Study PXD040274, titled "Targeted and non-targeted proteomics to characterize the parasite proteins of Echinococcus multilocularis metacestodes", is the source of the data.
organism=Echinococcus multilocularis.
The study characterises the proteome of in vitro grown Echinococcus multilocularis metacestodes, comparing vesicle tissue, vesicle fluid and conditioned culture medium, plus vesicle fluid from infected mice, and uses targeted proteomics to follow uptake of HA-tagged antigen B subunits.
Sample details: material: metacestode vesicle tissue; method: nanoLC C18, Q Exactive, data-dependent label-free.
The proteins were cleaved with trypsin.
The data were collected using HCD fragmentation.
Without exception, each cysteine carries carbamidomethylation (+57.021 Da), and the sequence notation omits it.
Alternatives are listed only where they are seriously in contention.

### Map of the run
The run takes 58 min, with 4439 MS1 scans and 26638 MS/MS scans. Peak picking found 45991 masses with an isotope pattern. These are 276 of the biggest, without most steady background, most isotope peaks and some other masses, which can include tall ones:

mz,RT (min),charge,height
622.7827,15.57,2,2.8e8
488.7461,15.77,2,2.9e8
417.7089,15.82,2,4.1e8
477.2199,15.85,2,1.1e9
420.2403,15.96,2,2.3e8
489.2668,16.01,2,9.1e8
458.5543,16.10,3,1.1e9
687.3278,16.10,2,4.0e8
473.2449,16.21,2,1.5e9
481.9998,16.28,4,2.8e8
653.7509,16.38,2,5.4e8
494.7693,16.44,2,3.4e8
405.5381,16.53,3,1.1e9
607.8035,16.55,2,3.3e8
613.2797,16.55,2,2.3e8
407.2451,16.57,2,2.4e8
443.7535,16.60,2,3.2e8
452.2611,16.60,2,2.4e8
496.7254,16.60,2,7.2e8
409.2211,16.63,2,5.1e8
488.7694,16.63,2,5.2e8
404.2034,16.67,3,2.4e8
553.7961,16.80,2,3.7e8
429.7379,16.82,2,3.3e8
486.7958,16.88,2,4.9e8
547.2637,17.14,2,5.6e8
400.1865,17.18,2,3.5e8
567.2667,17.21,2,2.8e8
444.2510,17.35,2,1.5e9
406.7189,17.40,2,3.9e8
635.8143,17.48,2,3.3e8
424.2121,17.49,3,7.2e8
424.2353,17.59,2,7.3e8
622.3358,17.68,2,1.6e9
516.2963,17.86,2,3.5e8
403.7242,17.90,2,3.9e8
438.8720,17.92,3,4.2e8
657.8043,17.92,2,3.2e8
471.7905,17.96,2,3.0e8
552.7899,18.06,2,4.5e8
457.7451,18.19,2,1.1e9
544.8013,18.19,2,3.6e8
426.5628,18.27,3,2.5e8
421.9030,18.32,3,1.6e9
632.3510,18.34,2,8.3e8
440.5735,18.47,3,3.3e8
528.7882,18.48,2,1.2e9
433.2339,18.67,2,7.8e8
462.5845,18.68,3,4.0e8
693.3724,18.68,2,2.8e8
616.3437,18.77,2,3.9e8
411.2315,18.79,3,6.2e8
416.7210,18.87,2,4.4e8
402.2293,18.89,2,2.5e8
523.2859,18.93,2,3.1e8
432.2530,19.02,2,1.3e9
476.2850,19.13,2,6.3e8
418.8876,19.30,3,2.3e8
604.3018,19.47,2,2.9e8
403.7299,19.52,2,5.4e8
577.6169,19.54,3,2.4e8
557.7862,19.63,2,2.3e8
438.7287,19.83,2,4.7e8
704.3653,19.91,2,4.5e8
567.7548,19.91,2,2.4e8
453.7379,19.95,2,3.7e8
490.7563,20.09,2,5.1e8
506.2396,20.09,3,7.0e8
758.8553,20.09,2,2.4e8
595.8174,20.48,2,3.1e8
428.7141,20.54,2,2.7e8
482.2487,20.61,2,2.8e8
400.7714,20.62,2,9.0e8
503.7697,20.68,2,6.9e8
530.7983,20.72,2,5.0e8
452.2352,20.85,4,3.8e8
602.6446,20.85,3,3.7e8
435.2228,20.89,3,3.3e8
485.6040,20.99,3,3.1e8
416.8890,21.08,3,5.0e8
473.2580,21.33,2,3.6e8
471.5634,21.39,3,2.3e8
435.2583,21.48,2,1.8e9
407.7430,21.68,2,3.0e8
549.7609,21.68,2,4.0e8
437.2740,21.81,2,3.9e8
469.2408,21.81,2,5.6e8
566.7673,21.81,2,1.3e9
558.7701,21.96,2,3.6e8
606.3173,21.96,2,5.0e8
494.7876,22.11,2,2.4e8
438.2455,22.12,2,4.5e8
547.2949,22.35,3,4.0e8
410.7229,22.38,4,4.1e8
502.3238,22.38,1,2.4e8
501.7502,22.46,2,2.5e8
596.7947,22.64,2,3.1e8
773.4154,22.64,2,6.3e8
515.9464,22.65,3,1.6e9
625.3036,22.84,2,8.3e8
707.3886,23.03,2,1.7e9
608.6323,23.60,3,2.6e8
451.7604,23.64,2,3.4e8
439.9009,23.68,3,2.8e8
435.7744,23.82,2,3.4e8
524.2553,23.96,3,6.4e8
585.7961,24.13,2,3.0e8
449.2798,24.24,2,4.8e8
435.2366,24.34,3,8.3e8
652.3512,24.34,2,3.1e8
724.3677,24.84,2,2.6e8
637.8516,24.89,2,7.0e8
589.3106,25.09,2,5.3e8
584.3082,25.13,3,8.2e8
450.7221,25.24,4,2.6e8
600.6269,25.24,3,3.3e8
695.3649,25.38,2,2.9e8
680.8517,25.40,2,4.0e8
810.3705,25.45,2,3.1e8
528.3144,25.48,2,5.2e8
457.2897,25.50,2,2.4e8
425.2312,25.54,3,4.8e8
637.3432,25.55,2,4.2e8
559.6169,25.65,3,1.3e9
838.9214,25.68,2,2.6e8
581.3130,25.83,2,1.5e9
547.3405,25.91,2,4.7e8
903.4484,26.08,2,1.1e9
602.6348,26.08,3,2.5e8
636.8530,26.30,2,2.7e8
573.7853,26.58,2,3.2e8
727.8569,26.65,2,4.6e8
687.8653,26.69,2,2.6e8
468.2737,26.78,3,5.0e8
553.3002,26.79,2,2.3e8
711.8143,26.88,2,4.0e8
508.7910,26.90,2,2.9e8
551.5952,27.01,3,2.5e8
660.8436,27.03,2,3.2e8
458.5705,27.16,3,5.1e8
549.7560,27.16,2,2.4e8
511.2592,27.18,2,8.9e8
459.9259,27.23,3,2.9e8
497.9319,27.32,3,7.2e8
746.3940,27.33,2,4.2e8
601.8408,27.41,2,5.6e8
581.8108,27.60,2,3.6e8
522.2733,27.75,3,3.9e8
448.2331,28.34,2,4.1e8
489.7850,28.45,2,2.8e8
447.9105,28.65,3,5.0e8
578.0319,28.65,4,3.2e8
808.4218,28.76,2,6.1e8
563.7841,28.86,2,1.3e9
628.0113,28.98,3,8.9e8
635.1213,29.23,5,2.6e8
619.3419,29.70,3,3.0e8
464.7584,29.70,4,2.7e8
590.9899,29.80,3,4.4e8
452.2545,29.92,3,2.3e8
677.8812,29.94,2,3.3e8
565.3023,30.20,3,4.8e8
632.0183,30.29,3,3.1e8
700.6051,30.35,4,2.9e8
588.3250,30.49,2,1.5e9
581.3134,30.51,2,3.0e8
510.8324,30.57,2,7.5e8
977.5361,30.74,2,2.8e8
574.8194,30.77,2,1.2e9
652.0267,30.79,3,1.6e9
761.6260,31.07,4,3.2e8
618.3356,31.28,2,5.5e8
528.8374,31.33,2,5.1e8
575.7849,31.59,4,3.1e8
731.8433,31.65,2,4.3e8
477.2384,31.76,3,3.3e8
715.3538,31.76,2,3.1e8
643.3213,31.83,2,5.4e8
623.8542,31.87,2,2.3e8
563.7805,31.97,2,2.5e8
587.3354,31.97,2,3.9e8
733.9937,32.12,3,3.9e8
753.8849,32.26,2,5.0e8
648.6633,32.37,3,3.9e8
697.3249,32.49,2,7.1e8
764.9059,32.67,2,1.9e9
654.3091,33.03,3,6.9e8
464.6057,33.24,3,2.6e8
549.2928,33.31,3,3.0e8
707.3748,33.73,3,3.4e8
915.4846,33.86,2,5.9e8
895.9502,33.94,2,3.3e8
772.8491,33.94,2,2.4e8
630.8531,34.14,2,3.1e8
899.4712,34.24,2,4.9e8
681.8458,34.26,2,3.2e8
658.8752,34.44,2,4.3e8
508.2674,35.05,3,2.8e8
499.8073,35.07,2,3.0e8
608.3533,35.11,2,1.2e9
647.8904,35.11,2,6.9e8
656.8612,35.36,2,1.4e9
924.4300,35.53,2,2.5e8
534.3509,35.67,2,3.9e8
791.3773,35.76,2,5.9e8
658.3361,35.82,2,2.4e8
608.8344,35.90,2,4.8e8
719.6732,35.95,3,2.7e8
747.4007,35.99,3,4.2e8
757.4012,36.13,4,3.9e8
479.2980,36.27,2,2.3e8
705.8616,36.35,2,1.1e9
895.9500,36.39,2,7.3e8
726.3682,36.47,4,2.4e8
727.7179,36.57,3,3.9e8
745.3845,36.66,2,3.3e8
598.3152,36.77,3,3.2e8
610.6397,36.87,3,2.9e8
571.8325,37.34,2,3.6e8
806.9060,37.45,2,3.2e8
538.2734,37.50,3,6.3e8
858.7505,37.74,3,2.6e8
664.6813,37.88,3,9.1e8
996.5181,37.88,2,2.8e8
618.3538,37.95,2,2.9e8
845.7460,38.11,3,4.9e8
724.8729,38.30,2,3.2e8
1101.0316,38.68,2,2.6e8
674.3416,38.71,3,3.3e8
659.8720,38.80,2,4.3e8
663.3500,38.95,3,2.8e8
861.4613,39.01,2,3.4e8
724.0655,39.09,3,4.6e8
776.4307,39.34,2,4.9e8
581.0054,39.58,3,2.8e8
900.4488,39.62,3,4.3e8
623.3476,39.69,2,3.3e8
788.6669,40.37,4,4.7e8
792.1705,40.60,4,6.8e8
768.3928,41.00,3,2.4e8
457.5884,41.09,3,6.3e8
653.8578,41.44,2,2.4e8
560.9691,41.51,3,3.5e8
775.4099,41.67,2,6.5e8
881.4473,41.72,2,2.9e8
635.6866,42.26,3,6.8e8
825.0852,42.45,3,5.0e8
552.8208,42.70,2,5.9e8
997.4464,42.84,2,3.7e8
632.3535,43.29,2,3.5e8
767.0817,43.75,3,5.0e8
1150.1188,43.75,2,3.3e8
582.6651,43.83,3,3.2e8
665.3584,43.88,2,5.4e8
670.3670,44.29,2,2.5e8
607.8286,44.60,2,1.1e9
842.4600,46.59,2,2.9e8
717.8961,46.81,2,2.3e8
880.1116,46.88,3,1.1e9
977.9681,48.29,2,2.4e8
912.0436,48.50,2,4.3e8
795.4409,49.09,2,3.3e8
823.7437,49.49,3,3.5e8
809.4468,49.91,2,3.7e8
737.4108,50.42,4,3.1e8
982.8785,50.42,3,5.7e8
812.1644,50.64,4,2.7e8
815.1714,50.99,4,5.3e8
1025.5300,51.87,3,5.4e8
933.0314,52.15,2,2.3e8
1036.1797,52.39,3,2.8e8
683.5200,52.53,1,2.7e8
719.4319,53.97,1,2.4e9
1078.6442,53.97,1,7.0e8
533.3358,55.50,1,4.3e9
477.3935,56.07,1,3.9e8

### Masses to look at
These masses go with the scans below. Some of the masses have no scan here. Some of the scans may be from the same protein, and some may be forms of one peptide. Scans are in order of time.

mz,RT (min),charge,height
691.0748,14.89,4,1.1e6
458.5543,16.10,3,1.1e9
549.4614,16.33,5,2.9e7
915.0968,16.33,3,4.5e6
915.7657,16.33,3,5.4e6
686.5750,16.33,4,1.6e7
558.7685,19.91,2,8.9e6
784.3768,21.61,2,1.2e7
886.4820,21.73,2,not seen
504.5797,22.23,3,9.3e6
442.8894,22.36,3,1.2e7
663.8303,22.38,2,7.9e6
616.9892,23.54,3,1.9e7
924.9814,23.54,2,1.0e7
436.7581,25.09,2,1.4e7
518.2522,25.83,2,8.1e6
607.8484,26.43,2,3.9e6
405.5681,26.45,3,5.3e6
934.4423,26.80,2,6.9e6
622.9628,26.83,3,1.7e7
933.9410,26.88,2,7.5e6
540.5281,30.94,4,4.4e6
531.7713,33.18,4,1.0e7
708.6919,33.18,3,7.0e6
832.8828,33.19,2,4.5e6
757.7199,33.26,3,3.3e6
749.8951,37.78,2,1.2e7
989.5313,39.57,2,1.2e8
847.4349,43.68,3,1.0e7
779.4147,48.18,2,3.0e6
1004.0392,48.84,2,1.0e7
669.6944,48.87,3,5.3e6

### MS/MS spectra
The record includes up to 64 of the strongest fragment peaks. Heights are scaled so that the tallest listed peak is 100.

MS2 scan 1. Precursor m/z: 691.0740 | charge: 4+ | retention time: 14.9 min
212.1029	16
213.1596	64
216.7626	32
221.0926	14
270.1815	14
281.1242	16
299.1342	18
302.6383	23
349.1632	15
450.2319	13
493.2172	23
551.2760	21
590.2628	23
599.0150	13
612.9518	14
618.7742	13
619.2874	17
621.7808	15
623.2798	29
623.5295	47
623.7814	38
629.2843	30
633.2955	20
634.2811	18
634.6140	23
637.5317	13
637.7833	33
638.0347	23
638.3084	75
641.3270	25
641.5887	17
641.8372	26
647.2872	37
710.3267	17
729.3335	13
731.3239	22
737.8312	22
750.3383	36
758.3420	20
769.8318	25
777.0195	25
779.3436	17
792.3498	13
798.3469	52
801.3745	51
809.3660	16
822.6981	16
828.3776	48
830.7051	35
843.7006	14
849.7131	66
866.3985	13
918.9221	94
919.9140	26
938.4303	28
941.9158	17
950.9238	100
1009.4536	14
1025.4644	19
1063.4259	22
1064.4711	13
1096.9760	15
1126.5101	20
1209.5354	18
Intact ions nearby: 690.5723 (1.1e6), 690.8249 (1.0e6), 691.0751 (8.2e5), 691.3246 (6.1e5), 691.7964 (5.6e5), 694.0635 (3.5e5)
Hits:
- VLGPGSGPGHPAGHHQM(+15.99)TSHYSTSSTR isolated at M+2 - very strong
Interpreted peaks: 212.1029 is internal-GPG, 213.1596 is b2+, 270.1815 is b3+, 299.1342 is internal-GPGS, 349.1632 is internal-GPGH, 450.2319 is y4+, 551.2760 is y5+, 623.2798 is y24++++, 623.5295 is y24++++ isotope, 623.7814 is y24++++ 2nd isotope, 634.2811 is y17+++, 634.6140 is y17+++ isotope, 637.5317 is y25++++, 637.7833 is y25++++ isotope, 638.0347 is y25++++ 2nd isotope, 638.3084 is y6+, 731.3239 is y20+++, 737.8312 is y13-CH4SO++, 750.3383 is y21+++, 769.8318 is y13++, 779.3436 is y22+++, 798.3469 is y23+++, 801.3745 is y7+, 830.7051 is y24+++, 849.7131 is y25+++, 918.9221 is y17-CH4SO++, 938.4303 is y8+, 941.9158 is y17-H2O++, 950.9238 is y17++, 1025.4644 is y9+, 1126.5101 is y10+

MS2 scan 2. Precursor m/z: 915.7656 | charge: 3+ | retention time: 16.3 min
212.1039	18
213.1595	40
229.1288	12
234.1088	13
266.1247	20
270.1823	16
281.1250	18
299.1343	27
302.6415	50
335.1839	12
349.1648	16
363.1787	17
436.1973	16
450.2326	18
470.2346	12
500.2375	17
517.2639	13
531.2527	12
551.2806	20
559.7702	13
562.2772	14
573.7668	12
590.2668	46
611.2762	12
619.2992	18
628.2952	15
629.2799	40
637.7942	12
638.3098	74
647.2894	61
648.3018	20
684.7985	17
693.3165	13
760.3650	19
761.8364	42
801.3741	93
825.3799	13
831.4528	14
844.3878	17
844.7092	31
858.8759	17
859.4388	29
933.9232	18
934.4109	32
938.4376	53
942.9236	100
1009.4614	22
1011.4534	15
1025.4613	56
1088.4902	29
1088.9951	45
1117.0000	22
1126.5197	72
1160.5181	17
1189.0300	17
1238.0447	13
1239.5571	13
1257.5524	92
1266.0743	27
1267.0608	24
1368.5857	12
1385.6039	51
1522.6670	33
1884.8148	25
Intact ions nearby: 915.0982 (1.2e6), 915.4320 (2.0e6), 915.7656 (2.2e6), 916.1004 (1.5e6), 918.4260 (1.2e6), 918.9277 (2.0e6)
Hits:
- VLGPGSGPGHPAGHHQMTSHYSTSSTR isolated at M+2 - very strong
Interpreted peaks: 212.1039 is internal-GPG, 213.1595 is b2+, 266.1247 is internal-HQ, 270.1823 is b3+, 299.1343 is internal-GPGS, 349.1648 is internal-GPGH, 363.1787 is internal-GHPA, 450.2326 is y4+, 500.2375 is internal-PAGHH, 551.2806 is y5+, 628.2952 is internal-PAGHHQ, 629.2799 is y11++, 638.3098 is y6+, 684.7985 is y12-NH3++, 693.3165 is y12++, 761.8364 is y13++, 801.3741 is y7+, 831.4528 is a10+, 858.8759 is y15++, 859.4388 is b10+, 933.9232 is y17-H2O++, 934.4109 is y17-NH3++, 938.4376 is y8+, 942.9236 is y17++, 1011.4534 is y18++, 1025.4613 is y9+, 1088.4902 is y20++, 1088.9951 is y20++ isotope, 1117.0000 is y21++, 1126.5197 is y10+, 1160.5181 is y22++, 1189.0300 is y23++, 1239.5571 is y11-H2O+, 1257.5524 is y11+, 1266.0743 is y25++, 1368.5857 is y12-NH3+, 1385.6039 is y12+, 1522.6670 is y13+, 1884.8148 is y17+

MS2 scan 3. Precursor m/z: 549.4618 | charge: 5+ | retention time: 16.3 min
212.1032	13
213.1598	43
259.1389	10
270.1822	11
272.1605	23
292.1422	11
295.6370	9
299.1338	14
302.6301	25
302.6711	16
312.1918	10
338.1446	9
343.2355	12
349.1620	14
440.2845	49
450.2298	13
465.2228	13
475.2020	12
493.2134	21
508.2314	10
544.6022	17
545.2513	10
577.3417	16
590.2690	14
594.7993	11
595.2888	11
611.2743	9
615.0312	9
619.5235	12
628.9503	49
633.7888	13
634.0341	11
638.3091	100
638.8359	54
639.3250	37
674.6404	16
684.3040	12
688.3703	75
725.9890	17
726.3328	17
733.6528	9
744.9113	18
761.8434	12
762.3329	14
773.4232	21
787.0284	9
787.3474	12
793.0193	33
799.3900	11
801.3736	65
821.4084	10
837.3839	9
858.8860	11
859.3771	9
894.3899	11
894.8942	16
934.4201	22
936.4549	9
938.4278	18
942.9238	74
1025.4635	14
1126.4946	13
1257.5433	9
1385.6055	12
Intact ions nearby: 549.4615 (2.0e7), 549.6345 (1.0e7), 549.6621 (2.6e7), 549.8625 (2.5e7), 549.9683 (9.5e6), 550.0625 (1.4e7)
Hits:
- VLGPGSGPGHPAGHHQMTSHYSTSSTR - very strong
Interpreted peaks: 212.1032 is internal-GPG, 213.1598 is b2+, 259.1389 is y2-NH3+, 270.1822 is b3+, 292.1422 is internal-PGH, 299.1338 is internal-GPGS, 349.1620 is internal-GPGH, 450.2298 is y4+, 508.2314 is y13+++, 628.9503 is y17+++, 638.3091 is y6+, 674.6404 is y18+++, 684.3040 is y12-H2O++, 725.9890 is y20+++, 761.8434 is y13++, 793.0193 is y23+++, 801.3736 is y7+, 858.8860 is y15++, 894.3899 is y16++, 894.8942 is y16++ isotope, 934.4201 is y17-NH3++, 938.4278 is y8+, 942.9238 is y17++, 1025.4635 is y9+, 1126.4946 is y10+, 1257.5433 is y11+, 1385.6055 is y12+

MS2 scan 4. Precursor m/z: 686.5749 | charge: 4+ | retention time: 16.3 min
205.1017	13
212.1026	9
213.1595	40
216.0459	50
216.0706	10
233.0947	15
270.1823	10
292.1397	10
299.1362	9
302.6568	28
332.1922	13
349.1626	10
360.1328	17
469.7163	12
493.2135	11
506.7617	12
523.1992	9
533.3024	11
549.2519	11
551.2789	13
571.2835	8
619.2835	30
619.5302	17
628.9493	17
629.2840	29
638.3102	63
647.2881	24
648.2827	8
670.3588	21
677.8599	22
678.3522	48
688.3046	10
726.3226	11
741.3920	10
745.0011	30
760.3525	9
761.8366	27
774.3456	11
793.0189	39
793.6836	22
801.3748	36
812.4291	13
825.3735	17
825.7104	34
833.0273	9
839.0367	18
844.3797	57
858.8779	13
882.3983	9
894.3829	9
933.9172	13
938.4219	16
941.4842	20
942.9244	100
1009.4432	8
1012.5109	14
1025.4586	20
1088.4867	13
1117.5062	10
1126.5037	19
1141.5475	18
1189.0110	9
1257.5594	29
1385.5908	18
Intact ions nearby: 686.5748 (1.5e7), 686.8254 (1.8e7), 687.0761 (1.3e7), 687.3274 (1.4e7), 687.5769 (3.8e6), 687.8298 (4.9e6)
Same neutral mass as scan 3, in a different charge state and at about the same time. Shared peaks include scan 3's y11+, y12+, y13++, y15++, y16++, y17++, y17+++ and y23+++.
Hits:
- VLGPGSGPGHPAGHHQMTSHYSTSSTR - very strong
Interpreted peaks: 205.1017 is internal-MT-CO, 212.1026 is internal-GPG, 213.1595 is b2+, 233.0947 is internal-MT, 270.1823 is b3+, 292.1397 is internal-PGH, 299.1362 is internal-GPGS, 349.1626 is internal-GPGH, 469.7163 is y8++, 551.2789 is y5+, 619.2835 is y24++++, 619.5302 is y24++++ isotope, 628.9493 is y17+++, 629.2840 is y11++, 638.3102 is y6+, 745.0011 is y21+++, 761.8366 is y13++, 793.0189 is y23+++, 801.3748 is y7+, 825.3735 is y24+++, 825.7104 is y24+++ isotope, 844.3797 is y25+++, 858.8779 is y15++, 894.3829 is y16++, 933.9172 is y17-H2O++, 938.4219 is y8+, 942.9244 is y17++, 1025.4586 is y9+, 1088.4867 is y20++, 1126.5037 is y10+, 1189.0110 is y23++, 1257.5594 is y11+, 1385.5908 is y12+

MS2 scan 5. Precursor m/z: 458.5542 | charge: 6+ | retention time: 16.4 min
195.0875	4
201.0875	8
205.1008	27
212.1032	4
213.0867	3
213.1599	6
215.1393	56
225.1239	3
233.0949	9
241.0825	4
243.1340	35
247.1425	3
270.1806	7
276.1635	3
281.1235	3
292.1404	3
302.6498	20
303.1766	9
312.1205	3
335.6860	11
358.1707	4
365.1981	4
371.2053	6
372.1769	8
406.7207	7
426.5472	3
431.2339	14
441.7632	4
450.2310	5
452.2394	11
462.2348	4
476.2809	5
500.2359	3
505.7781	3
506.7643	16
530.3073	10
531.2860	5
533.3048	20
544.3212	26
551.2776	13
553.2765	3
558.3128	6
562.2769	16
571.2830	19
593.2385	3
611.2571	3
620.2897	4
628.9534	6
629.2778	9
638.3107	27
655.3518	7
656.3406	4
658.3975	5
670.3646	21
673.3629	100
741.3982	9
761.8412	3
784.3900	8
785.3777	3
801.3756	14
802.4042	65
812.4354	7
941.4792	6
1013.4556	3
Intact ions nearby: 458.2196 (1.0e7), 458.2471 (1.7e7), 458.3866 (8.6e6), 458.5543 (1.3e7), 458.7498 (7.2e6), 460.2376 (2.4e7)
Hits:
- VLGPGSGPGHPAGHHQMTSHYSTSSTR isolated at M+3 - strong
Interpreted peaks: 213.1599 is b2+, 270.1806 is b3+, 276.1635 is y2+, 450.2310 is y4+, 551.2776 is y5+, 628.9534 is y17+++, 629.2778 is y11++, 638.3107 is y6+, 761.8412 is y13++, 801.3756 is y7+

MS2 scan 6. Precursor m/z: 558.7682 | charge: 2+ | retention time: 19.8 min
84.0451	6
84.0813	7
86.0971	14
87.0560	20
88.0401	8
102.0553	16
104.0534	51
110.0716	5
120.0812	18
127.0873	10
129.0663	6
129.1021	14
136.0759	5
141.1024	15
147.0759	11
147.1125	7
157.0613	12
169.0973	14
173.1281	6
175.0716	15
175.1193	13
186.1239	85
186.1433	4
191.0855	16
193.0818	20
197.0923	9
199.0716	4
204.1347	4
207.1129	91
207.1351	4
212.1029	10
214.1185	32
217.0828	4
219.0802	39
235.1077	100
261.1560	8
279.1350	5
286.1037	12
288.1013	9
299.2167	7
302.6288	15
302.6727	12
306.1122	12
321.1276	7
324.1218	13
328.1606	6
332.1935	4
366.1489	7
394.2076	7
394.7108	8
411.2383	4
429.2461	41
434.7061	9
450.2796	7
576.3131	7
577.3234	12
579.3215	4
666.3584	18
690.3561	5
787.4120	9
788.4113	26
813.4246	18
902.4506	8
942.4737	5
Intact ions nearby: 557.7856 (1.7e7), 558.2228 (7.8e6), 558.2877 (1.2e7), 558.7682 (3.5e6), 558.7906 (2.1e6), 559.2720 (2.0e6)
Hits:
- SSEFSEFKR - strong
Interpreted peaks: 84.0451 is Imm-E-H2O, 84.0813 is Imm-K-NH3, 102.0553 is Imm-E, 120.0812 is Imm-F, 147.0759 is a2+, 157.0613 is b2-H2O+, 175.0716 is b2+, 175.1193 is y1+, 286.1037 is b3-H2O+, 450.2796 is y3+, 579.3215 is y4+, 666.3584 is y5+, 813.4246 is y6+, 942.4737 is y7+
Another precursor seems to contribute: NVNPNFPAGGK [z=2] - 147.1125 is y1+, 204.1347 is y2+, 214.1185 is b2+, 261.1560 is y3+, 328.1606 is b3+, 332.1935 is y4+, 429.2461 is y5+, 576.3131 is y6+, 690.3561 is y7+, 787.4120 is y8+

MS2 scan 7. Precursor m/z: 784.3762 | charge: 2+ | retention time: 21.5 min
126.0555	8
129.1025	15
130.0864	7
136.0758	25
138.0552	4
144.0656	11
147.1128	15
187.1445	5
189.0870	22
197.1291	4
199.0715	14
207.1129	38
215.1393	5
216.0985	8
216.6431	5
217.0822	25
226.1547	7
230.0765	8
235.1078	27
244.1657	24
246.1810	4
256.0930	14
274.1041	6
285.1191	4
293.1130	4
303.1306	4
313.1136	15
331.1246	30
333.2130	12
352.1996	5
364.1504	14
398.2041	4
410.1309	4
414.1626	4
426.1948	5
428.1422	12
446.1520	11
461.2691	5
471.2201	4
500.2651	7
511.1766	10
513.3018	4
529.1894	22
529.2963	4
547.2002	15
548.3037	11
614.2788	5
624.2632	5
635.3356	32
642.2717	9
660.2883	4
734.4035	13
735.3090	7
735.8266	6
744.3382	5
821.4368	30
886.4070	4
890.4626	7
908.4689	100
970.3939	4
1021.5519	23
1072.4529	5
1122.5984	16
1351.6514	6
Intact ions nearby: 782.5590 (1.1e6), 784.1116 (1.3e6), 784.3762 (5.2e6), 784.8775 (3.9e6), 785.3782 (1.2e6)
Hits:
- DTGGDTISSVSSQSVK - very strong
Interpreted peaks: 129.1025 is y1-H2O+, 130.0864 is y1-NH3+, 147.1128 is y1+, 187.1445 is internal-TI-CO, 189.0870 is a2+, 197.1291 is internal-TI-H2O, 199.0715 is b2-H2O+, 215.1393 is internal-TI, 216.0985 is internal-SQ, 217.0822 is b2+, 230.0765 is internal-GGD, 246.1810 is y2+, 256.0930 is b3-H2O+, 274.1041 is b3+, 303.1306 is a4+, 313.1136 is b4-H2O+, 331.1246 is b4+, 333.2130 is y3+, 428.1422 is b5-H2O+, 446.1520 is b5+, 461.2691 is y4+, 529.1894 is b6-H2O+, 547.2002 is b6+, 548.3037 is y5+, 635.3356 is y6+, 642.2717 is b7-H2O+, 660.2883 is b7+, 734.4035 is y7+, 821.4368 is y8+, 890.4626 is y9-H2O+, 908.4689 is y9+, 1021.5519 is y10+, 1122.5984 is y11+

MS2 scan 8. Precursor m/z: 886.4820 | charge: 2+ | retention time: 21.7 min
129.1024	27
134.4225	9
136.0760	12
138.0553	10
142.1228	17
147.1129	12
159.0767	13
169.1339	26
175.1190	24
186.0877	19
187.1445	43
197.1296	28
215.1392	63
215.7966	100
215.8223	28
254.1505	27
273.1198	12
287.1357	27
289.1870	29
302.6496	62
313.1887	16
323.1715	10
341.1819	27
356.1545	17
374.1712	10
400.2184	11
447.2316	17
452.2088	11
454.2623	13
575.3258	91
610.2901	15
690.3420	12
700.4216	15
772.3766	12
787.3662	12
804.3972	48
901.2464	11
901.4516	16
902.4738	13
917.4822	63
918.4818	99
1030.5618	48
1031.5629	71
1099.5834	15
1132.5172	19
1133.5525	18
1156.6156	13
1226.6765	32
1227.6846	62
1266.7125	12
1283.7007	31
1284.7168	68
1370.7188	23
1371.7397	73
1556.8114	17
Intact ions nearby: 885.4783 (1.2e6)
Hits:
- ITGQSGPVILNDGTGGRK isolated at M+2 - very strong
Interpreted peaks: 129.1024 is y1-H2O+, 147.1129 is y1+, 187.1445 is a2+, 197.1296 is b2-H2O+, 215.1392 is b2+, 254.1505 is b3-H2O+, 273.1198 is internal-GQS, 287.1357 is internal-TGQ, 341.1819 is internal-SGPV, 400.2184 is b4+, 575.3258 is y6+, 690.3420 is y7+, 787.3662 is y8-NH3+, 804.3972 is y8+, 917.4822 is y9+, 918.4818 is y9+ isotope, 1030.5618 is y10+, 1031.5629 is y10+ isotope, 1226.6765 is y12+, 1227.6846 is y12+ isotope, 1283.7007 is y13+, 1370.7188 is y14+

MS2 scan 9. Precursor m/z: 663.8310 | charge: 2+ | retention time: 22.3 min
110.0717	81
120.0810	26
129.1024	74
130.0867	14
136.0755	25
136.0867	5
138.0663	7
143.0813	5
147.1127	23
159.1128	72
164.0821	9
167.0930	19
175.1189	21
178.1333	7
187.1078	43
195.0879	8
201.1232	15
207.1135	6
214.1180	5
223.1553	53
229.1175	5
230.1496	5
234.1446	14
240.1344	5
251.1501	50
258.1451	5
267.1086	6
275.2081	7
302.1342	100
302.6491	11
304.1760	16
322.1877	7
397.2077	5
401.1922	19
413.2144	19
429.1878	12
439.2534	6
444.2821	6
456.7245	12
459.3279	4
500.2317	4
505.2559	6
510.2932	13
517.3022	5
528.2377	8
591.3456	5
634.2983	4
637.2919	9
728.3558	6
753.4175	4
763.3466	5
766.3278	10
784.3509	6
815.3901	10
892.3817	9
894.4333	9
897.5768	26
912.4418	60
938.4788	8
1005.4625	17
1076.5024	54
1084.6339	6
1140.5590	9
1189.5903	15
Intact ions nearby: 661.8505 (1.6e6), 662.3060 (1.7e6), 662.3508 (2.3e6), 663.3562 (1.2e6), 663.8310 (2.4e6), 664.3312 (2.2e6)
Hits:
- SVDLPSSIDHEK - very strong
Interpreted peaks: 110.0717 is Imm-H, 129.1024 is y1-H2O+, 130.0867 is y1-NH3+, 147.1127 is y1+, 159.1128 is a2+, 187.1078 is b2+, 201.1232 is internal-SI, 229.1175 is internal-DL, 258.1451 is y2-H2O+, 267.1086 is internal-HE, 302.1342 is b3+, 397.2077 is b4-H2O+, 413.2144 is y3+, 456.7245 is y8++, 500.2317 is internal-PSSID, 528.2377 is y4+, 637.2919 is internal-PSSIDH, 728.3558 is y6+, 815.3901 is y7+, 894.4333 is y8-H2O+, 912.4418 is y8+, 1140.5590 is y10+
Another precursor seems to contribute: AYGHPLIDAIKK [z=2] - 275.2081 is y2+, 429.1878 is b4+, 459.3279 is y4+, 897.5768 is y8+, 938.4788 is b9+

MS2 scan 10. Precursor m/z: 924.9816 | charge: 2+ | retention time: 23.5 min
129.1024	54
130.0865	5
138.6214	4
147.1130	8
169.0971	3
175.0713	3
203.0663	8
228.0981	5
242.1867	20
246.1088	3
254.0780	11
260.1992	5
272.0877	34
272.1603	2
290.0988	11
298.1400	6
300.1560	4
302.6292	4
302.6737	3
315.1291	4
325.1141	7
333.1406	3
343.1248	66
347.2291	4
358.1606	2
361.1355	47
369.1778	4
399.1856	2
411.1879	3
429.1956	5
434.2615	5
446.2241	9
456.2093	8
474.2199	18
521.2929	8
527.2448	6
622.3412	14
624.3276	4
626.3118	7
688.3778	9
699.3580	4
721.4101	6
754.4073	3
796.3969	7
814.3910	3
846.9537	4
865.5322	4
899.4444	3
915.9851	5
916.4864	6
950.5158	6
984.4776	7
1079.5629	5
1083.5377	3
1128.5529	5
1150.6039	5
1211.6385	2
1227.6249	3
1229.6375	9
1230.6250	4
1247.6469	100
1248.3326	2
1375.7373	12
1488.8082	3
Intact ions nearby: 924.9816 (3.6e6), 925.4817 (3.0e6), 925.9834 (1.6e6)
Hits:
- DSSALKPAETQVTSSSLK - very strong
Interpreted peaks: 129.1024 is y1-H2O+, 130.0865 is y1-NH3+, 147.1130 is y1+, 169.0971 is internal-PA, 175.0713 is a2+, 203.0663 is b2+, 228.0981 is internal-SSA-H2O, 242.1867 is y2-H2O+, 246.1088 is internal-SSA, 260.1992 is y2+, 272.0877 is b3-H2O+, 272.1603 is internal-SAL, 290.0988 is b3+, 298.1400 is internal-PAE, 333.1406 is a4+, 343.1248 is b4-H2O+, 347.2291 is y3+, 361.1355 is b4+, 399.1856 is internal-PAET, 434.2615 is y4+, 446.2241 is a5+, 456.2093 is b5-H2O+, 474.2199 is b5+, 521.2929 is y5+, 527.2448 is internal-PAETQ, 622.3412 is y6+, 624.3276 is y12++, 626.3118 is internal-PAETQV, 688.3778 is y13++, 721.4101 is y7+, 899.4444 is b9+, 915.9851 is precursor-H2O++, 916.4864 is precursor-H2O++ isotope, 950.5158 is y9+, 1079.5629 is y10+, 1128.5529 is b11+, 1150.6039 is y11+, 1227.6249 is b12+, 1229.6375 is y12-H2O+, 1230.6250 is y12-NH3+, 1247.6469 is y12+, 1375.7373 is y13+

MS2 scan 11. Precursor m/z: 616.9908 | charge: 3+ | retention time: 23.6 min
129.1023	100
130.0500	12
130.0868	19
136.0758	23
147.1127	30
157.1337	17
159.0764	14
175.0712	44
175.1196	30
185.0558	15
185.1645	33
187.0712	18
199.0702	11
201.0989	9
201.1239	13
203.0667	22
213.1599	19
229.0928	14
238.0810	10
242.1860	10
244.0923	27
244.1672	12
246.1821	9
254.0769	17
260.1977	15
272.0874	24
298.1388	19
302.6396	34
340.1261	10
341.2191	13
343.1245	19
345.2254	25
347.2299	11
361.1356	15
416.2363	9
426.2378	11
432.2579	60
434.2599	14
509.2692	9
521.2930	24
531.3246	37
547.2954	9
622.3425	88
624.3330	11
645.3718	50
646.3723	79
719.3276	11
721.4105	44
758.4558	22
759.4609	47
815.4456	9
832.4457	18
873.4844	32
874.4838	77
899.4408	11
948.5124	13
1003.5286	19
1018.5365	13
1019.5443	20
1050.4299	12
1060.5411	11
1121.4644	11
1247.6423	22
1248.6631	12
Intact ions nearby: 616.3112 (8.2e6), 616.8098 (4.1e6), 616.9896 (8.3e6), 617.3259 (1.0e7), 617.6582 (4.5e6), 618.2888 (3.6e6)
The same neutral mass as scan 10, in a different charge state and at about the same time. Shared peaks include scan 10's y2+, y3+, y4+, y5+, y6+, y7+, y12+ and y12++.
Hits:
- DSSALKPAETQVTSSSLK - very strong
Interpreted peaks: 129.1023 is y1-H2O+, 130.0868 is y1-NH3+, 147.1127 is y1+, 175.0712 is a2+, 185.0558 is b2-H2O+, 203.0667 is b2+, 242.1860 is y2-H2O+, 260.1977 is y2+, 272.0874 is b3-H2O+, 298.1388 is internal-PAE, 343.1245 is b4-H2O+, 347.2299 is y3+, 361.1356 is b4+, 416.2363 is y8-H2O++, 426.2378 is internal-KPAE, 434.2599 is y4+, 521.2930 is y5+, 622.3425 is y6+, 624.3330 is y12++, 721.4105 is y7+, 815.4456 is y16-NH3++, 832.4457 is y8-NH3+, 899.4408 is b9+, 1247.6423 is y12+
Another precursor seems to contribute: GGGGEDLNVSGIR [z=2] - 175.1196 is y1+, 229.0928 is b4+, 345.2254 is y3+, 432.2579 is y4+, 531.3246 is y5+, 645.3718 is y6+, 758.4558 is y7+, 873.4844 is y8+

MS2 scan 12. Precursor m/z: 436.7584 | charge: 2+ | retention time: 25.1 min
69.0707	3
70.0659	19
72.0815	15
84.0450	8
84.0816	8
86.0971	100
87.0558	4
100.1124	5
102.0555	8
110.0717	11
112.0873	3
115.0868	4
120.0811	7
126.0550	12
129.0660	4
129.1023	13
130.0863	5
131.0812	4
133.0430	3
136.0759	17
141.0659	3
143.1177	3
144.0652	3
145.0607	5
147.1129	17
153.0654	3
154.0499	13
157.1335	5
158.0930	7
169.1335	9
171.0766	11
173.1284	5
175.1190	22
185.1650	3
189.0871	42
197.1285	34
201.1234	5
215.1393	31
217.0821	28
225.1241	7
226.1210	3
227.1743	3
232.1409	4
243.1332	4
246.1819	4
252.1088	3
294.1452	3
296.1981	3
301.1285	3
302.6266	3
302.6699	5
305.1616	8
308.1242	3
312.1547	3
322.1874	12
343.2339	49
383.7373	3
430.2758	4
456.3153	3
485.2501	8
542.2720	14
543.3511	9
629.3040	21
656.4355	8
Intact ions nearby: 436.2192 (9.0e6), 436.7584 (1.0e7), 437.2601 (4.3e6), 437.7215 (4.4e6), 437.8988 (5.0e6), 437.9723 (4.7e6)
Hits:
- SEISIPVK - very strong
Interpreted peaks: 70.0659 is Imm-P, 72.0815 is Imm-V, 84.0450 is Imm-E-H2O, 84.0816 is Imm-K-NH3, 86.0971 is Imm-L/I, 102.0555 is Imm-E, 129.1023 is y1-H2O+, 130.0863 is y1-NH3+, 147.1129 is y1+, 169.1335 is internal-PV-CO, 173.1284 is internal-IS-CO, 189.0871 is a2+, 197.1285 is internal-PV, 201.1234 is internal-IS, 215.1393 is internal-EI-CO, 217.0821 is b2+, 225.1241 is internal-EI-H2O, 243.1332 is internal-EI, 246.1819 is y2+, 312.1547 is b3-H2O+, 343.2339 is y3+, 456.3153 is y4+, 543.3511 is y5+, 656.4355 is y6+

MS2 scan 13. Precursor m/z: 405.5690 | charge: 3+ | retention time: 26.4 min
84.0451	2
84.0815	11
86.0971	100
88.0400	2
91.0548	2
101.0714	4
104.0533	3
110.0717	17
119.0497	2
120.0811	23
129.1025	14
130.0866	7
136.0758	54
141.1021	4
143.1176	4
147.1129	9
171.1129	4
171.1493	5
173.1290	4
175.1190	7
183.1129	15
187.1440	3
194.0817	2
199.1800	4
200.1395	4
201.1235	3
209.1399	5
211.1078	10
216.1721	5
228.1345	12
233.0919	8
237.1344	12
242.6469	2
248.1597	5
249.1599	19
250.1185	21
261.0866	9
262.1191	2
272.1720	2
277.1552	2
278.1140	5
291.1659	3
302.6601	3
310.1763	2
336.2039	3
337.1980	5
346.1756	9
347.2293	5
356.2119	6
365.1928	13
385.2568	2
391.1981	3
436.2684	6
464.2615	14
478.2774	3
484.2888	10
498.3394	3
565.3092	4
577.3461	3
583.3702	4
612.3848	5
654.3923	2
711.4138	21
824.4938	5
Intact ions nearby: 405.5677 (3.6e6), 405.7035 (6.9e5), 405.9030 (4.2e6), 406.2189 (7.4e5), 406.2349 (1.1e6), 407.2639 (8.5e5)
Hits:
- LNYLGAVHVTK - very strong
Interpreted peaks: 84.0815 is Imm-K-NH3, 86.0971 is Imm-L/I, 110.0717 is Imm-H, 129.1025 is y1-H2O+, 130.0866 is y1-NH3+, 136.0758 is Imm-Y, 143.1176 is internal-LG-CO, 147.1129 is y1+, 171.1129 is internal-LG, 173.1290 is internal-VT-CO, 183.1129 is internal-VT-H2O, 200.1395 is a2+, 201.1235 is internal-VT, 209.1399 is internal-VH-CO, 211.1078 is b2-NH3+, 228.1345 is b2+, 237.1344 is internal-VH, 242.6469 is y4++, 248.1597 is y2+, 249.1599 is internal-YL-CO, 250.1185 is internal-NY-CO, 277.1552 is internal-YL, 278.1140 is internal-NY, 336.2039 is internal-VHV, 347.2293 is y3+, 356.2119 is y7++, 365.1928 is internal-GAVH, 391.1981 is b3+, 484.2888 is y4+, 654.3923 is y6+, 711.4138 is y7+, 824.4938 is y8+

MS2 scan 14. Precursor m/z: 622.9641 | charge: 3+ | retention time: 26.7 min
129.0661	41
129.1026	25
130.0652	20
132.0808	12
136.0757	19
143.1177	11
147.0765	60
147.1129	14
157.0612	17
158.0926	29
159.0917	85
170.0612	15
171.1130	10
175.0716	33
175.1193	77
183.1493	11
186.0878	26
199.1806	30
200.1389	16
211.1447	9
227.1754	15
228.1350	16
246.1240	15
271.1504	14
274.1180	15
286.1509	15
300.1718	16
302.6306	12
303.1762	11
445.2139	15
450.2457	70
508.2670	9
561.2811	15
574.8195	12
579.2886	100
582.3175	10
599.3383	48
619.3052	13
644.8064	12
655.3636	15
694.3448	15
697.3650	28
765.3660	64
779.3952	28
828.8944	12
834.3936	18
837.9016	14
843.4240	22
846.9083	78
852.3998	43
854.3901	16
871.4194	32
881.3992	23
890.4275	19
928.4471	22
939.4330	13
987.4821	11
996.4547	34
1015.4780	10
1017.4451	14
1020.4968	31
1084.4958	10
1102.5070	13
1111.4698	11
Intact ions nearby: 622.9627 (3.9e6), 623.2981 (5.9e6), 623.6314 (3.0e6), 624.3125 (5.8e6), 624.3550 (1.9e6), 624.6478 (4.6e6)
Hits:
- SSGGRPLTDGSSWEFQR - very strong
Interpreted peaks: 147.0765 is a2+, 157.0612 is b2-H2O+, 158.0926 is y1-NH3+, 159.0917 is Imm-W, 175.0716 is b2+, 175.1193 is y1+, 183.1493 is internal-PL-CO, 211.1447 is internal-PL, 246.1240 is internal-SW-CO, 271.1504 is internal-GGR, 274.1180 is internal-SW, 286.1509 is y2-NH3+, 303.1762 is y2+, 445.2139 is b5+, 450.2457 is y3+, 561.2811 is y4-H2O+, 579.2886 is y4+, 644.8064 is b13++, 765.3660 is y5+, 834.3936 is y6-H2O+, 837.9016 is y15-H2O++, 846.9083 is y15++, 852.3998 is y6+, 854.3901 is b9-NH3+, 871.4194 is b9+, 890.4275 is y16++, 928.4471 is b10+, 939.4330 is y7+, 987.4821 is a11+, 996.4547 is y8+, 1015.4780 is b11+, 1084.4958 is b12-H2O+, 1102.5070 is b12+, 1111.4698 is y9+

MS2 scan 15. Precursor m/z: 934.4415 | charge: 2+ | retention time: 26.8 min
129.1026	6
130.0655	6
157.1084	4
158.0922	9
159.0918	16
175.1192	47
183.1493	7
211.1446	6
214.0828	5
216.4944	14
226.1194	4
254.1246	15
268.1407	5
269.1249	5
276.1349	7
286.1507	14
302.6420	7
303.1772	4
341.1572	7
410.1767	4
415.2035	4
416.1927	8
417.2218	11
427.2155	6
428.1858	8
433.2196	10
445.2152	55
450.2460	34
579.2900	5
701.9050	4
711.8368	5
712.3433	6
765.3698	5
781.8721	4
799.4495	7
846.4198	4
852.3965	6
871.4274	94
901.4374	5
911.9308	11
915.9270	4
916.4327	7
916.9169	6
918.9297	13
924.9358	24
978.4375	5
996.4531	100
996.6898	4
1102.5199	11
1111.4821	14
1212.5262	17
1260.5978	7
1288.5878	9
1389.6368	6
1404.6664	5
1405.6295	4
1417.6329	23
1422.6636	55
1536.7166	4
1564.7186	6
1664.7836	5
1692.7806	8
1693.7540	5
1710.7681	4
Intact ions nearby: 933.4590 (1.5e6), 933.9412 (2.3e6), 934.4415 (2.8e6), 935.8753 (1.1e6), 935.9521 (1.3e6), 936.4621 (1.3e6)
Hits:
- SSGGRPLTDGSSWEFQR isolated at M+1 - very strong
Interpreted peaks: 157.1084 is y1-H2O+, 158.0922 is y1-NH3+, 159.0918 is Imm-W, 175.1192 is y1+, 183.1493 is internal-PL-CO, 211.1446 is internal-PL, 214.0828 is b3-H2O+, 276.1349 is internal-FQ, 286.1507 is y2-NH3+, 303.1772 is y2+, 417.2218 is a5+, 427.2155 is b9-H2O++, 428.1858 is b5-NH3+, 433.2196 is y3-NH3+, 445.2152 is b5+, 450.2460 is y3+, 579.2900 is y4+, 711.8368 is y12++, 712.3433 is y12++ isotope, 765.3698 is y5+, 852.3965 is y6+, 871.4274 is b9+, 924.9358 is precursor-H2O++, 978.4375 is y8-H2O+, 996.4531 is y8+, 1102.5199 is b12+, 1111.4821 is y9+, 1212.5262 is y10+, 1260.5978 is a13+, 1288.5878 is b13+, 1389.6368 is a14+, 1404.6664 is y12-H2O+, 1405.6295 is y12-NH3+, 1417.6329 is b14+, 1422.6636 is y12+

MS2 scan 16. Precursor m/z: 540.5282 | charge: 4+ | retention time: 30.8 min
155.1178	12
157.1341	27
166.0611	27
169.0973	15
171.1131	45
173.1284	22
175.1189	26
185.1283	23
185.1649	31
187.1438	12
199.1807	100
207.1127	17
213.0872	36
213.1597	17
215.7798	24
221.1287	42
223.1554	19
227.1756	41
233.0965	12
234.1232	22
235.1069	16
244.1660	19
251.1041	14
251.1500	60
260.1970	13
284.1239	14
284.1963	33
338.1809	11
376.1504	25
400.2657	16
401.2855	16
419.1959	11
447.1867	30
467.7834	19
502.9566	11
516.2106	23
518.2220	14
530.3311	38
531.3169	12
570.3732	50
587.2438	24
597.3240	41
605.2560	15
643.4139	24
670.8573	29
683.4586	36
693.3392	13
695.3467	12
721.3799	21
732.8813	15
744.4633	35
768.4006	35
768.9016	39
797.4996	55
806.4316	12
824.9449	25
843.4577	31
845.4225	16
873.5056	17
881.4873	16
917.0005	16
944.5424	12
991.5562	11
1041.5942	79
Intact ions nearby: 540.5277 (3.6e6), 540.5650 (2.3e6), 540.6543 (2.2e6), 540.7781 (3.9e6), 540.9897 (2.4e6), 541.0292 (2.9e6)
Hits:
- APDYASITFDSGHNLGIRPK - very strong
Interpreted peaks: 169.0973 is b2+, 244.1660 is y2+, 284.1239 is b3+, 284.1963 is internal-LGI, 376.1504 is internal-PDY, 400.2657 is y3+, 419.1959 is a4+, 447.1867 is b4+, 467.7834 is y8++, 518.2220 is b5+, 570.3732 is y5+, 587.2438 is b6-H2O+, 597.3240 is y11++, 605.2560 is b6+, 670.8573 is y12++, 683.4586 is y6+, 721.3799 is y13++, 797.4996 is y7+

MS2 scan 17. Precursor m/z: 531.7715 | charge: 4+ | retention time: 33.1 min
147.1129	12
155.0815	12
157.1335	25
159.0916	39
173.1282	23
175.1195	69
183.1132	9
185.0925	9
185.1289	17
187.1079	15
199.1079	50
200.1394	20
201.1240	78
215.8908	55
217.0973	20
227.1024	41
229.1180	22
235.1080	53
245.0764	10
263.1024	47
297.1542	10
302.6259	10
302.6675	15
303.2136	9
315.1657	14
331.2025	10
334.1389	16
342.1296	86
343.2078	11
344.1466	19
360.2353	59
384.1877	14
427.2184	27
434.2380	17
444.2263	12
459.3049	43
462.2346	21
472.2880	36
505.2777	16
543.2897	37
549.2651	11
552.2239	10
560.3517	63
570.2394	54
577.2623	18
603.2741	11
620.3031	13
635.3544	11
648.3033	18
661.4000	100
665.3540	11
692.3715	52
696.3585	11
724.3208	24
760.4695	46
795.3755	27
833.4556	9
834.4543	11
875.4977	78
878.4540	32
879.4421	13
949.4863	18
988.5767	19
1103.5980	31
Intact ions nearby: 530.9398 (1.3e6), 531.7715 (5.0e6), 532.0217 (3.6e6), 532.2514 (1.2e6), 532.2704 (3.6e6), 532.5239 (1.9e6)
Hits:
- FDAKDFAPEDIDVTTVGKR - very strong
Interpreted peaks: 173.1282 is internal-VT-CO, 175.1195 is y1+, 183.1132 is internal-VT-H2O, 199.1079 is internal-PE-CO, 200.1394 is internal-AK, 201.1240 is internal-VT, 227.1024 is internal-PE, 229.1180 is internal-DI, 235.1080 is a2+, 245.0764 is internal-ED, 263.1024 is b2+, 303.2136 is y2+, 315.1657 is internal-DAK, 331.2025 is y6++, 334.1389 is b3+, 342.1296 is internal-PED, 343.2078 is y3-NH3+, 344.1466 is internal-DID, 360.2353 is y3+, 434.2380 is a4+, 444.2263 is b4-H2O+, 459.3049 is y4+, 462.2346 is b4+, 549.2651 is a5+, 560.3517 is y5+, 570.2394 is internal-PEDID, 577.2623 is b5+, 661.4000 is y6+, 665.3540 is y12++, 724.3208 is b6+, 760.4695 is y7+, 795.3755 is b7+, 875.4977 is y8+, 988.5767 is y9+, 1103.5980 is y10+

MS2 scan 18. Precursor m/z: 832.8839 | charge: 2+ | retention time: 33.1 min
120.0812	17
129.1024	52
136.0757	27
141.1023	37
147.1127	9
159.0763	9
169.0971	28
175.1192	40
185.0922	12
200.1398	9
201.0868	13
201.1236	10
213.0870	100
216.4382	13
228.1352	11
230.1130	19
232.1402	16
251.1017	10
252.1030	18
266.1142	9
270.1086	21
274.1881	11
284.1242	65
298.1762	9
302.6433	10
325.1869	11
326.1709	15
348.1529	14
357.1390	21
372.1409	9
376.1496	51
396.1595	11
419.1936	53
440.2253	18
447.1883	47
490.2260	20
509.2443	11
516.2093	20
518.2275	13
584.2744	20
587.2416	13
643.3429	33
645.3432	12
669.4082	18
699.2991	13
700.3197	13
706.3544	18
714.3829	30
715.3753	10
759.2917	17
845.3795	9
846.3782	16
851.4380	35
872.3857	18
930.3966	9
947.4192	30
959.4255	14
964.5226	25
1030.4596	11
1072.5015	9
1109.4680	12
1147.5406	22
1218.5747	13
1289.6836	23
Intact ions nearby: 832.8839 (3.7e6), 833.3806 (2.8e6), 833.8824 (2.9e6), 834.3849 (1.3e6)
Against scan 16, the neutral mass is about 494.33 Da lighter. The peaks in common include scan 16's b2+, b3+, b4+ and b5+.
Hits:
- APDYASITFDSGHNLG - very strong
Interpreted peaks: 120.0812 is Imm-F, 136.0757 is Imm-Y, 141.1023 is a2+, 169.0971 is b2+, 266.1142 is b3-H2O+, 284.1242 is b3+, 376.1496 is internal-PDY, 396.1595 is internal-SGHN, 419.1936 is a4+, 440.2253 is y4+, 447.1883 is b4+, 490.2260 is a5+, 518.2275 is b5+, 584.2744 is y6+, 587.2416 is b6-H2O+, 699.2991 is y7+, 846.3782 is y8+, 930.3966 is y9-NH3+, 947.4192 is y9+, 1147.5406 is y11+, 1218.5747 is y12+

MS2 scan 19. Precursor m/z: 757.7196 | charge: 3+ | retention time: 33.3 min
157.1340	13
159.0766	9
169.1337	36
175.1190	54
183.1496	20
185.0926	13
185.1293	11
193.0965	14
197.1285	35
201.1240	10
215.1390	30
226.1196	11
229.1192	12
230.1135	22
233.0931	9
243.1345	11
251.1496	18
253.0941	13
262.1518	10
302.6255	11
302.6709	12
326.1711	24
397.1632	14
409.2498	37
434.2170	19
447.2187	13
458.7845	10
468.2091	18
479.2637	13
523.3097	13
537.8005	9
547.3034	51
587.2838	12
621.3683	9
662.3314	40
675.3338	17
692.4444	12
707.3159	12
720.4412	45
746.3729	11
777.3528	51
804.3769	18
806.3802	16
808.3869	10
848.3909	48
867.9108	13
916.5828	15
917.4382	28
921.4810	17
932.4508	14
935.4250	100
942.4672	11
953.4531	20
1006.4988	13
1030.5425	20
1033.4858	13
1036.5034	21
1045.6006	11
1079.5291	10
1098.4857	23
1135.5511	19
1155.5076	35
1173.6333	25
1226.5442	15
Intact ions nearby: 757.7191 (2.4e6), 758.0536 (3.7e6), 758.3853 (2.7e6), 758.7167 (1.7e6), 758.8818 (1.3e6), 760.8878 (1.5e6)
Hits:
- KIHLEVPVEAGYSADDLCVR - very strong
Interpreted peaks: 159.0766 is internal-SA, 169.1337 is internal-VP-CO, 175.1190 is y1+, 197.1285 is internal-VP, 201.1240 is internal-EV-CO, 229.1192 is internal-EV, 251.1496 is internal-IH, 302.6709 is b5-NH3++, 326.1711 is internal-EVP, 409.2498 is b7++, 434.2170 is y3+, 458.7845 is b8++, 468.2091 is y8++, 479.2637 is internal-HLEV, 523.3097 is b9++, 547.3034 is y4+, 621.3683 is b5+, 662.3314 is y5+, 692.4444 is a6+, 720.4412 is b6+, 777.3528 is y6+, 848.3909 is y7+, 935.4250 is y8+, 1045.6006 is b9+, 1098.4857 is y9+, 1155.5076 is y10+, 1226.5442 is y11+
Another precursor seems to contribute: EIGDALLEVEGDQK [z=2] - 243.1345 is b2+, 447.2187 is y4+, 675.3338 is y6+, 804.3769 is y7+, 1030.5425 is y9+

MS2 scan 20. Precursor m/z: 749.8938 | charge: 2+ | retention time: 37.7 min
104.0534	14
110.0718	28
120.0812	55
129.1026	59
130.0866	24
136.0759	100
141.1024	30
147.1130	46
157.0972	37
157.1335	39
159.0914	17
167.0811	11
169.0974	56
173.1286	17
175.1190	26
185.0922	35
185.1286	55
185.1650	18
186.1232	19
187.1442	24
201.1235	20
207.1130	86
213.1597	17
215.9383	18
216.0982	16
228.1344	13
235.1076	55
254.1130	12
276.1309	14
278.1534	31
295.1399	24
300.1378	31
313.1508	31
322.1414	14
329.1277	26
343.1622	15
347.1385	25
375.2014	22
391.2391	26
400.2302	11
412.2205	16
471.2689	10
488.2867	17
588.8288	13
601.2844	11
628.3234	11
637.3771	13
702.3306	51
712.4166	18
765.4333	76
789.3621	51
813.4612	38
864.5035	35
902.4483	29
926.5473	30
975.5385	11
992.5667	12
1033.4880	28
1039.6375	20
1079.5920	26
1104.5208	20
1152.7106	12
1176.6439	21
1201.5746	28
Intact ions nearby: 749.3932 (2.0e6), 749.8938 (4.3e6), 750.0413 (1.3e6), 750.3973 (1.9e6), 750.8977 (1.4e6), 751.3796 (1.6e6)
Hits:
- ALLPAMLSPDDVEK - very strong
Interpreted peaks: 104.0534 is Imm-M, 129.1026 is y1-H2O+, 130.0866 is y1-NH3+, 147.1130 is y1+, 157.1335 is a2+, 185.1286 is b2+, 300.1378 is internal-PAM, 702.3306 is y6+, 789.3621 is y7+, 902.4483 is y8+, 1033.4880 is y9+, 1104.5208 is y10+, 1201.5746 is y11+
Another precursor seems to contribute: AYSPSQVGAFVLMK [z=2] - 235.1076 is b2+, 278.1534 is y2+, 322.1414 is b3+, 391.2391 is y3+, 637.3771 is y5+, 765.4333 is y7+, 864.5035 is y8+, 992.5667 is y9+, 1079.5920 is y10+, 1176.6439 is y11+

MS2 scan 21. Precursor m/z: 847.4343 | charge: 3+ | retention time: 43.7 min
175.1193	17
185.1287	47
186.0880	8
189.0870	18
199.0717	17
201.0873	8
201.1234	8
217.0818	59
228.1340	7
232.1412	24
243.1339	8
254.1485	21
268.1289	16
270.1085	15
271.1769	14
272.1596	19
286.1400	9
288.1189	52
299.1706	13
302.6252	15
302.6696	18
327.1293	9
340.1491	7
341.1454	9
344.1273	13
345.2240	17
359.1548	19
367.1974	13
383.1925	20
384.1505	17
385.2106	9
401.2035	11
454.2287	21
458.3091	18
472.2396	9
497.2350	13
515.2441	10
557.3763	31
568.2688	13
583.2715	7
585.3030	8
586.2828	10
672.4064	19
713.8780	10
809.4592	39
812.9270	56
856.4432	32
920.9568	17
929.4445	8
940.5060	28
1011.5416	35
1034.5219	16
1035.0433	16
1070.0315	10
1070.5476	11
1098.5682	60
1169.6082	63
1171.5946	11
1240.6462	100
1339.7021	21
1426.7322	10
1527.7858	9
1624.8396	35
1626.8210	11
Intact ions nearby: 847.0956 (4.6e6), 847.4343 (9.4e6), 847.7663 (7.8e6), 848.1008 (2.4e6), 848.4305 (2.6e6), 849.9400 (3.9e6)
Hits:
- AISEAGGLESPTSVAASAMHDVLLGR isolated at M+1 - very strong
Interpreted peaks: 175.1193 is y1+, 185.1287 is b2+, 186.0880 is internal-AGG, 189.0870 is internal-TS, 199.0717 is internal-SE-H2O, 201.0873 is internal-EA, 201.1234 is internal-IS, 217.0818 is internal-SE, 228.1340 is internal-GGL, 232.1412 is y2+, 243.1339 is internal-LE, 254.1485 is b3-H2O+, 268.1289 is internal-SPT-H2O, 270.1085 is internal-SEA-H2O, 272.1596 is b3+, 286.1400 is internal-SPT, 288.1189 is internal-SEA, 299.1706 is internal-AGGL, 345.2240 is y3+, 383.1925 is b4-H2O+, 385.2106 is internal-PTSV, 401.2035 is b4+, 454.2287 is b5-H2O+, 458.3091 is y4+, 472.2396 is b5+, 557.3763 is y5+, 568.2688 is b7-H2O+, 585.3030 is y11++, 586.2828 is b7+, 672.4064 is y6+, 713.8780 is y14++, 809.4592 is y7+, 812.9270 is y16++, 856.4432 is y17++, 920.9568 is y18++, 940.5060 is y8+, 1011.5416 is y9+, 1034.5219 is y21++, 1070.0315 is y22++, 1098.5682 is y10+, 1169.6082 is y11+, 1240.6462 is y12+, 1339.7021 is y13+, 1426.7322 is y14+, 1527.7858 is y15+, 1624.8396 is y16+

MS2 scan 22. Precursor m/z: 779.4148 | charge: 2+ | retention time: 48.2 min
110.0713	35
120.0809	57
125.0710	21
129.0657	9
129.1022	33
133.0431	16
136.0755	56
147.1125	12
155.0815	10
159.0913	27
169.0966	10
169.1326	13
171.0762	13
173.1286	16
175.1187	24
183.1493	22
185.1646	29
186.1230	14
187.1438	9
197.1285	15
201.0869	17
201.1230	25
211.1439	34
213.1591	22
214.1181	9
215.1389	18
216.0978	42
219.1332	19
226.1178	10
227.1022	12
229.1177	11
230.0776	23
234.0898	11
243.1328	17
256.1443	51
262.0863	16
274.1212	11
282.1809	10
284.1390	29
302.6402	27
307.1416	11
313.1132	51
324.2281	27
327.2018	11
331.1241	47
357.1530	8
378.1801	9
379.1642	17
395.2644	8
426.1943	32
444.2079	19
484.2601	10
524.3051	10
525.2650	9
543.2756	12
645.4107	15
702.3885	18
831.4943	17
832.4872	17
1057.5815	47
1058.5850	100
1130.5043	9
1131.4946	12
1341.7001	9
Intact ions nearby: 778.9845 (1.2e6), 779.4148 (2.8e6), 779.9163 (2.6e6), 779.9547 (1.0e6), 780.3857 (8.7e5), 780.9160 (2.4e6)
Hits:
- DNTLVIEAPLLCTV - very strong
Interpreted peaks: 133.0431 is Imm-C(cam), 201.1230 is y2-H2O+, 219.1332 is y2+, 230.0776 is b2+, 313.1132 is b3-H2O+, 331.1241 is b3+, 379.1642 is y3+, 426.1943 is b4-H2O+, 444.2079 is b4+, 525.2650 is b5-H2O+, 543.2756 is b5+, 702.3885 is y6+

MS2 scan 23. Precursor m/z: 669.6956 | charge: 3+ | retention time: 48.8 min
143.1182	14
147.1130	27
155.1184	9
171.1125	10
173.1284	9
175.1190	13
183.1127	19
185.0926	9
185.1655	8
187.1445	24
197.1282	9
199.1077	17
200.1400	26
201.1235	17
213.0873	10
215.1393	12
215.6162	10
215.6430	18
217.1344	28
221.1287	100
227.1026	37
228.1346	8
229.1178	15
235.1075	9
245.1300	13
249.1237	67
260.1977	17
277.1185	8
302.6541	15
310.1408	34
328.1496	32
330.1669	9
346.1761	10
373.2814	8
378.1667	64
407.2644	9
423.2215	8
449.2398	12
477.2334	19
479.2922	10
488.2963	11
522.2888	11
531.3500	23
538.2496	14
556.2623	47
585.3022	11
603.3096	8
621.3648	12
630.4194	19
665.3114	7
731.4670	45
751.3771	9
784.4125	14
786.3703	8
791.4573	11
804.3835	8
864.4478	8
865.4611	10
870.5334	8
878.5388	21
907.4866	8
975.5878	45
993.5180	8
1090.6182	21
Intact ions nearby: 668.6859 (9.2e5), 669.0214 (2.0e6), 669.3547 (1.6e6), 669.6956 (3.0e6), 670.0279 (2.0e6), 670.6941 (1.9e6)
Hits:
- TFEVPETIDPFTVSAILK - very strong
Interpreted peaks: 147.1130 is y1+, 173.1284 is internal-TV-CO, 183.1127 is internal-TV-H2O, 185.0926 is internal-DP-CO, 187.1445 is y3++, 197.1282 is internal-VP, 199.1077 is internal-PE-CO, 201.1235 is internal-TV, 213.0873 is internal-DP, 215.1393 is internal-TI, 217.1344 is internal-PF-CO, 221.1287 is a2+, 227.1026 is internal-PE, 229.1178 is internal-EV, 245.1300 is internal-PF, 249.1237 is b2+, 260.1977 is y2+, 277.1185 is internal-FE, 310.1408 is internal-PET-H2O, 328.1496 is internal-PET, 330.1669 is internal-TID, 346.1761 is internal-PFT, 373.2814 is y3+, 378.1667 is b3+, 449.2398 is a4+, 477.2334 is b4+, 479.2922 is y9-H2O++, 488.2963 is y9++, 531.3500 is y5+, 556.2623 is internal-PETID, 630.4194 is y6+, 731.4670 is y7+, 786.3703 is b7-H2O+, 804.3835 is b7+, 878.5388 is y8+, 975.5878 is y9+, 1090.6182 is y10+

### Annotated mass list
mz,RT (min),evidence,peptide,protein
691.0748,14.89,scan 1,VLGPGSGPGHPAGHHQM(+15.99)TSHYSTSSTR isolated at M+2,Major egg antigen p40 (A0A087W1D6)
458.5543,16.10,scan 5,VLGPGSGPGHPAGHHQMTSHYSTSSTR isolated at M+3,Major egg antigen p40 (A0A087W1D6)
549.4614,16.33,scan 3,VLGPGSGPGHPAGHHQMTSHYSTSSTR,Major egg antigen p40 (A0A087W1D6)
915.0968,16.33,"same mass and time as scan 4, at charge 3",VLGPGSGPGHPAGHHQMTSHYSTSSTR,Major egg antigen p40 (A0A087W1D6)
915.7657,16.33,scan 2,VLGPGSGPGHPAGHHQMTSHYSTSSTR isolated at M+2,Major egg antigen p40 (A0A087W1D6)
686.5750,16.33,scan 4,VLGPGSGPGHPAGHHQMTSHYSTSSTR,Major egg antigen p40 (A0A087W1D6)
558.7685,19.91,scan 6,SSEFSEFKR,Major egg antigen p40 (A0A087W1D6)
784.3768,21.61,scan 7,DTGGDTISSVSSQSVK,Major egg antigen p40 (A0A087W1D6)
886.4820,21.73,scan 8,ITGQSGPVILNDGTGGRK isolated at M+2,Major egg antigen p40 (A0A087W1D6)
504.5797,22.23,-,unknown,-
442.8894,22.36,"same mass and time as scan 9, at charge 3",SVDLPSSIDHEK,Major egg antigen p40 (A0A087W1D6)
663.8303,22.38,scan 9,SVDLPSSIDHEK,Major egg antigen p40 (A0A087W1D6)
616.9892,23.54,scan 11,DSSALKPAETQVTSSSLK,Major egg antigen p40 (A0A087W1D6)
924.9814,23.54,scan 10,DSSALKPAETQVTSSSLK,Major egg antigen p40 (A0A087W1D6)
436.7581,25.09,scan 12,SEISIPVK,Major egg antigen p40 (A0A087W1D6)
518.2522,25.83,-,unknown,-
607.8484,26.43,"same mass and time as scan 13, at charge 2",LNYLGAVHVTK,3 ketodihydrosphingosine reductase (A0A087VYN5)
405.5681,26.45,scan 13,LNYLGAVHVTK,3 ketodihydrosphingosine reductase (A0A087VYN5)
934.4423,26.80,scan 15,SSGGRPLTDGSSWEFQR isolated at M+1,Major egg antigen p40 (A0A087W1D6)
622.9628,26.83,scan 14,SSGGRPLTDGSSWEFQR,Major egg antigen p40 (A0A087W1D6)
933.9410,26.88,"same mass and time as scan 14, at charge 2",SSGGRPLTDGSSWEFQR,Major egg antigen p40 (A0A087W1D6)
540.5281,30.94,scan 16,APDYASITFDSGHNLGIRPK,Major egg antigen p40 (A0A087W1D6)
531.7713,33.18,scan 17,FDAKDFAPEDIDVTTVGKR,Major egg antigen p40 (A0A087W1D6)
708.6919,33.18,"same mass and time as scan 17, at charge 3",FDAKDFAPEDIDVTTVGKR,Major egg antigen p40 (A0A087W1D6)
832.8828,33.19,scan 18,APDYASITFDSGHNLG,Major egg antigen p40 (A0A087W1D6)
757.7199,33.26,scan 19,KIHLEVPVEAGYSADDLCVR,Major egg antigen p40 (A0A087W1D6)
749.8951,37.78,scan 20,ALLPAMLSPDDVEK,3 ketodihydrosphingosine reductase (A0A087VYN5)
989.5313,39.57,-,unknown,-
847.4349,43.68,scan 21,AISEAGGLESPTSVAASAMHDVLLGR isolated at M+1,3 ketodihydrosphingosine reductase (A0A087VYN5)
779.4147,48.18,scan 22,DNTLVIEAPLLCTV,Major egg antigen p40 (A0A087W1D6)
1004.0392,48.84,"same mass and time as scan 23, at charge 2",TFEVPETIDPFTVSAILK,Major egg antigen p40 (A0A087W1D6)
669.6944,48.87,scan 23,TFEVPETIDPFTVSAILK,Major egg antigen p40 (A0A087W1D6)

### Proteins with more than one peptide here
- Scans 1, 2, 3, 4, 5, 6, 7, 8, 9, 10, 11, 12, 14, 15, 16, 17, 18, 19, 22 and 23: 14 peptides of Major egg antigen p40 (EmuJ_000236400, A0A087W1D6). These scans cover residues 9-16, 44-59, 64-80, 153-179, 270-288, 311-322, 341-415 and 442-482 of its 482 residues.
- Scans 13, 20 and 21: 3 peptides of 3 ketodihydrosphingosine reductase (EmuJ_000109500, A0A087VYN5). These scans cover residues 141-165 and 245-270 of its 343 residues.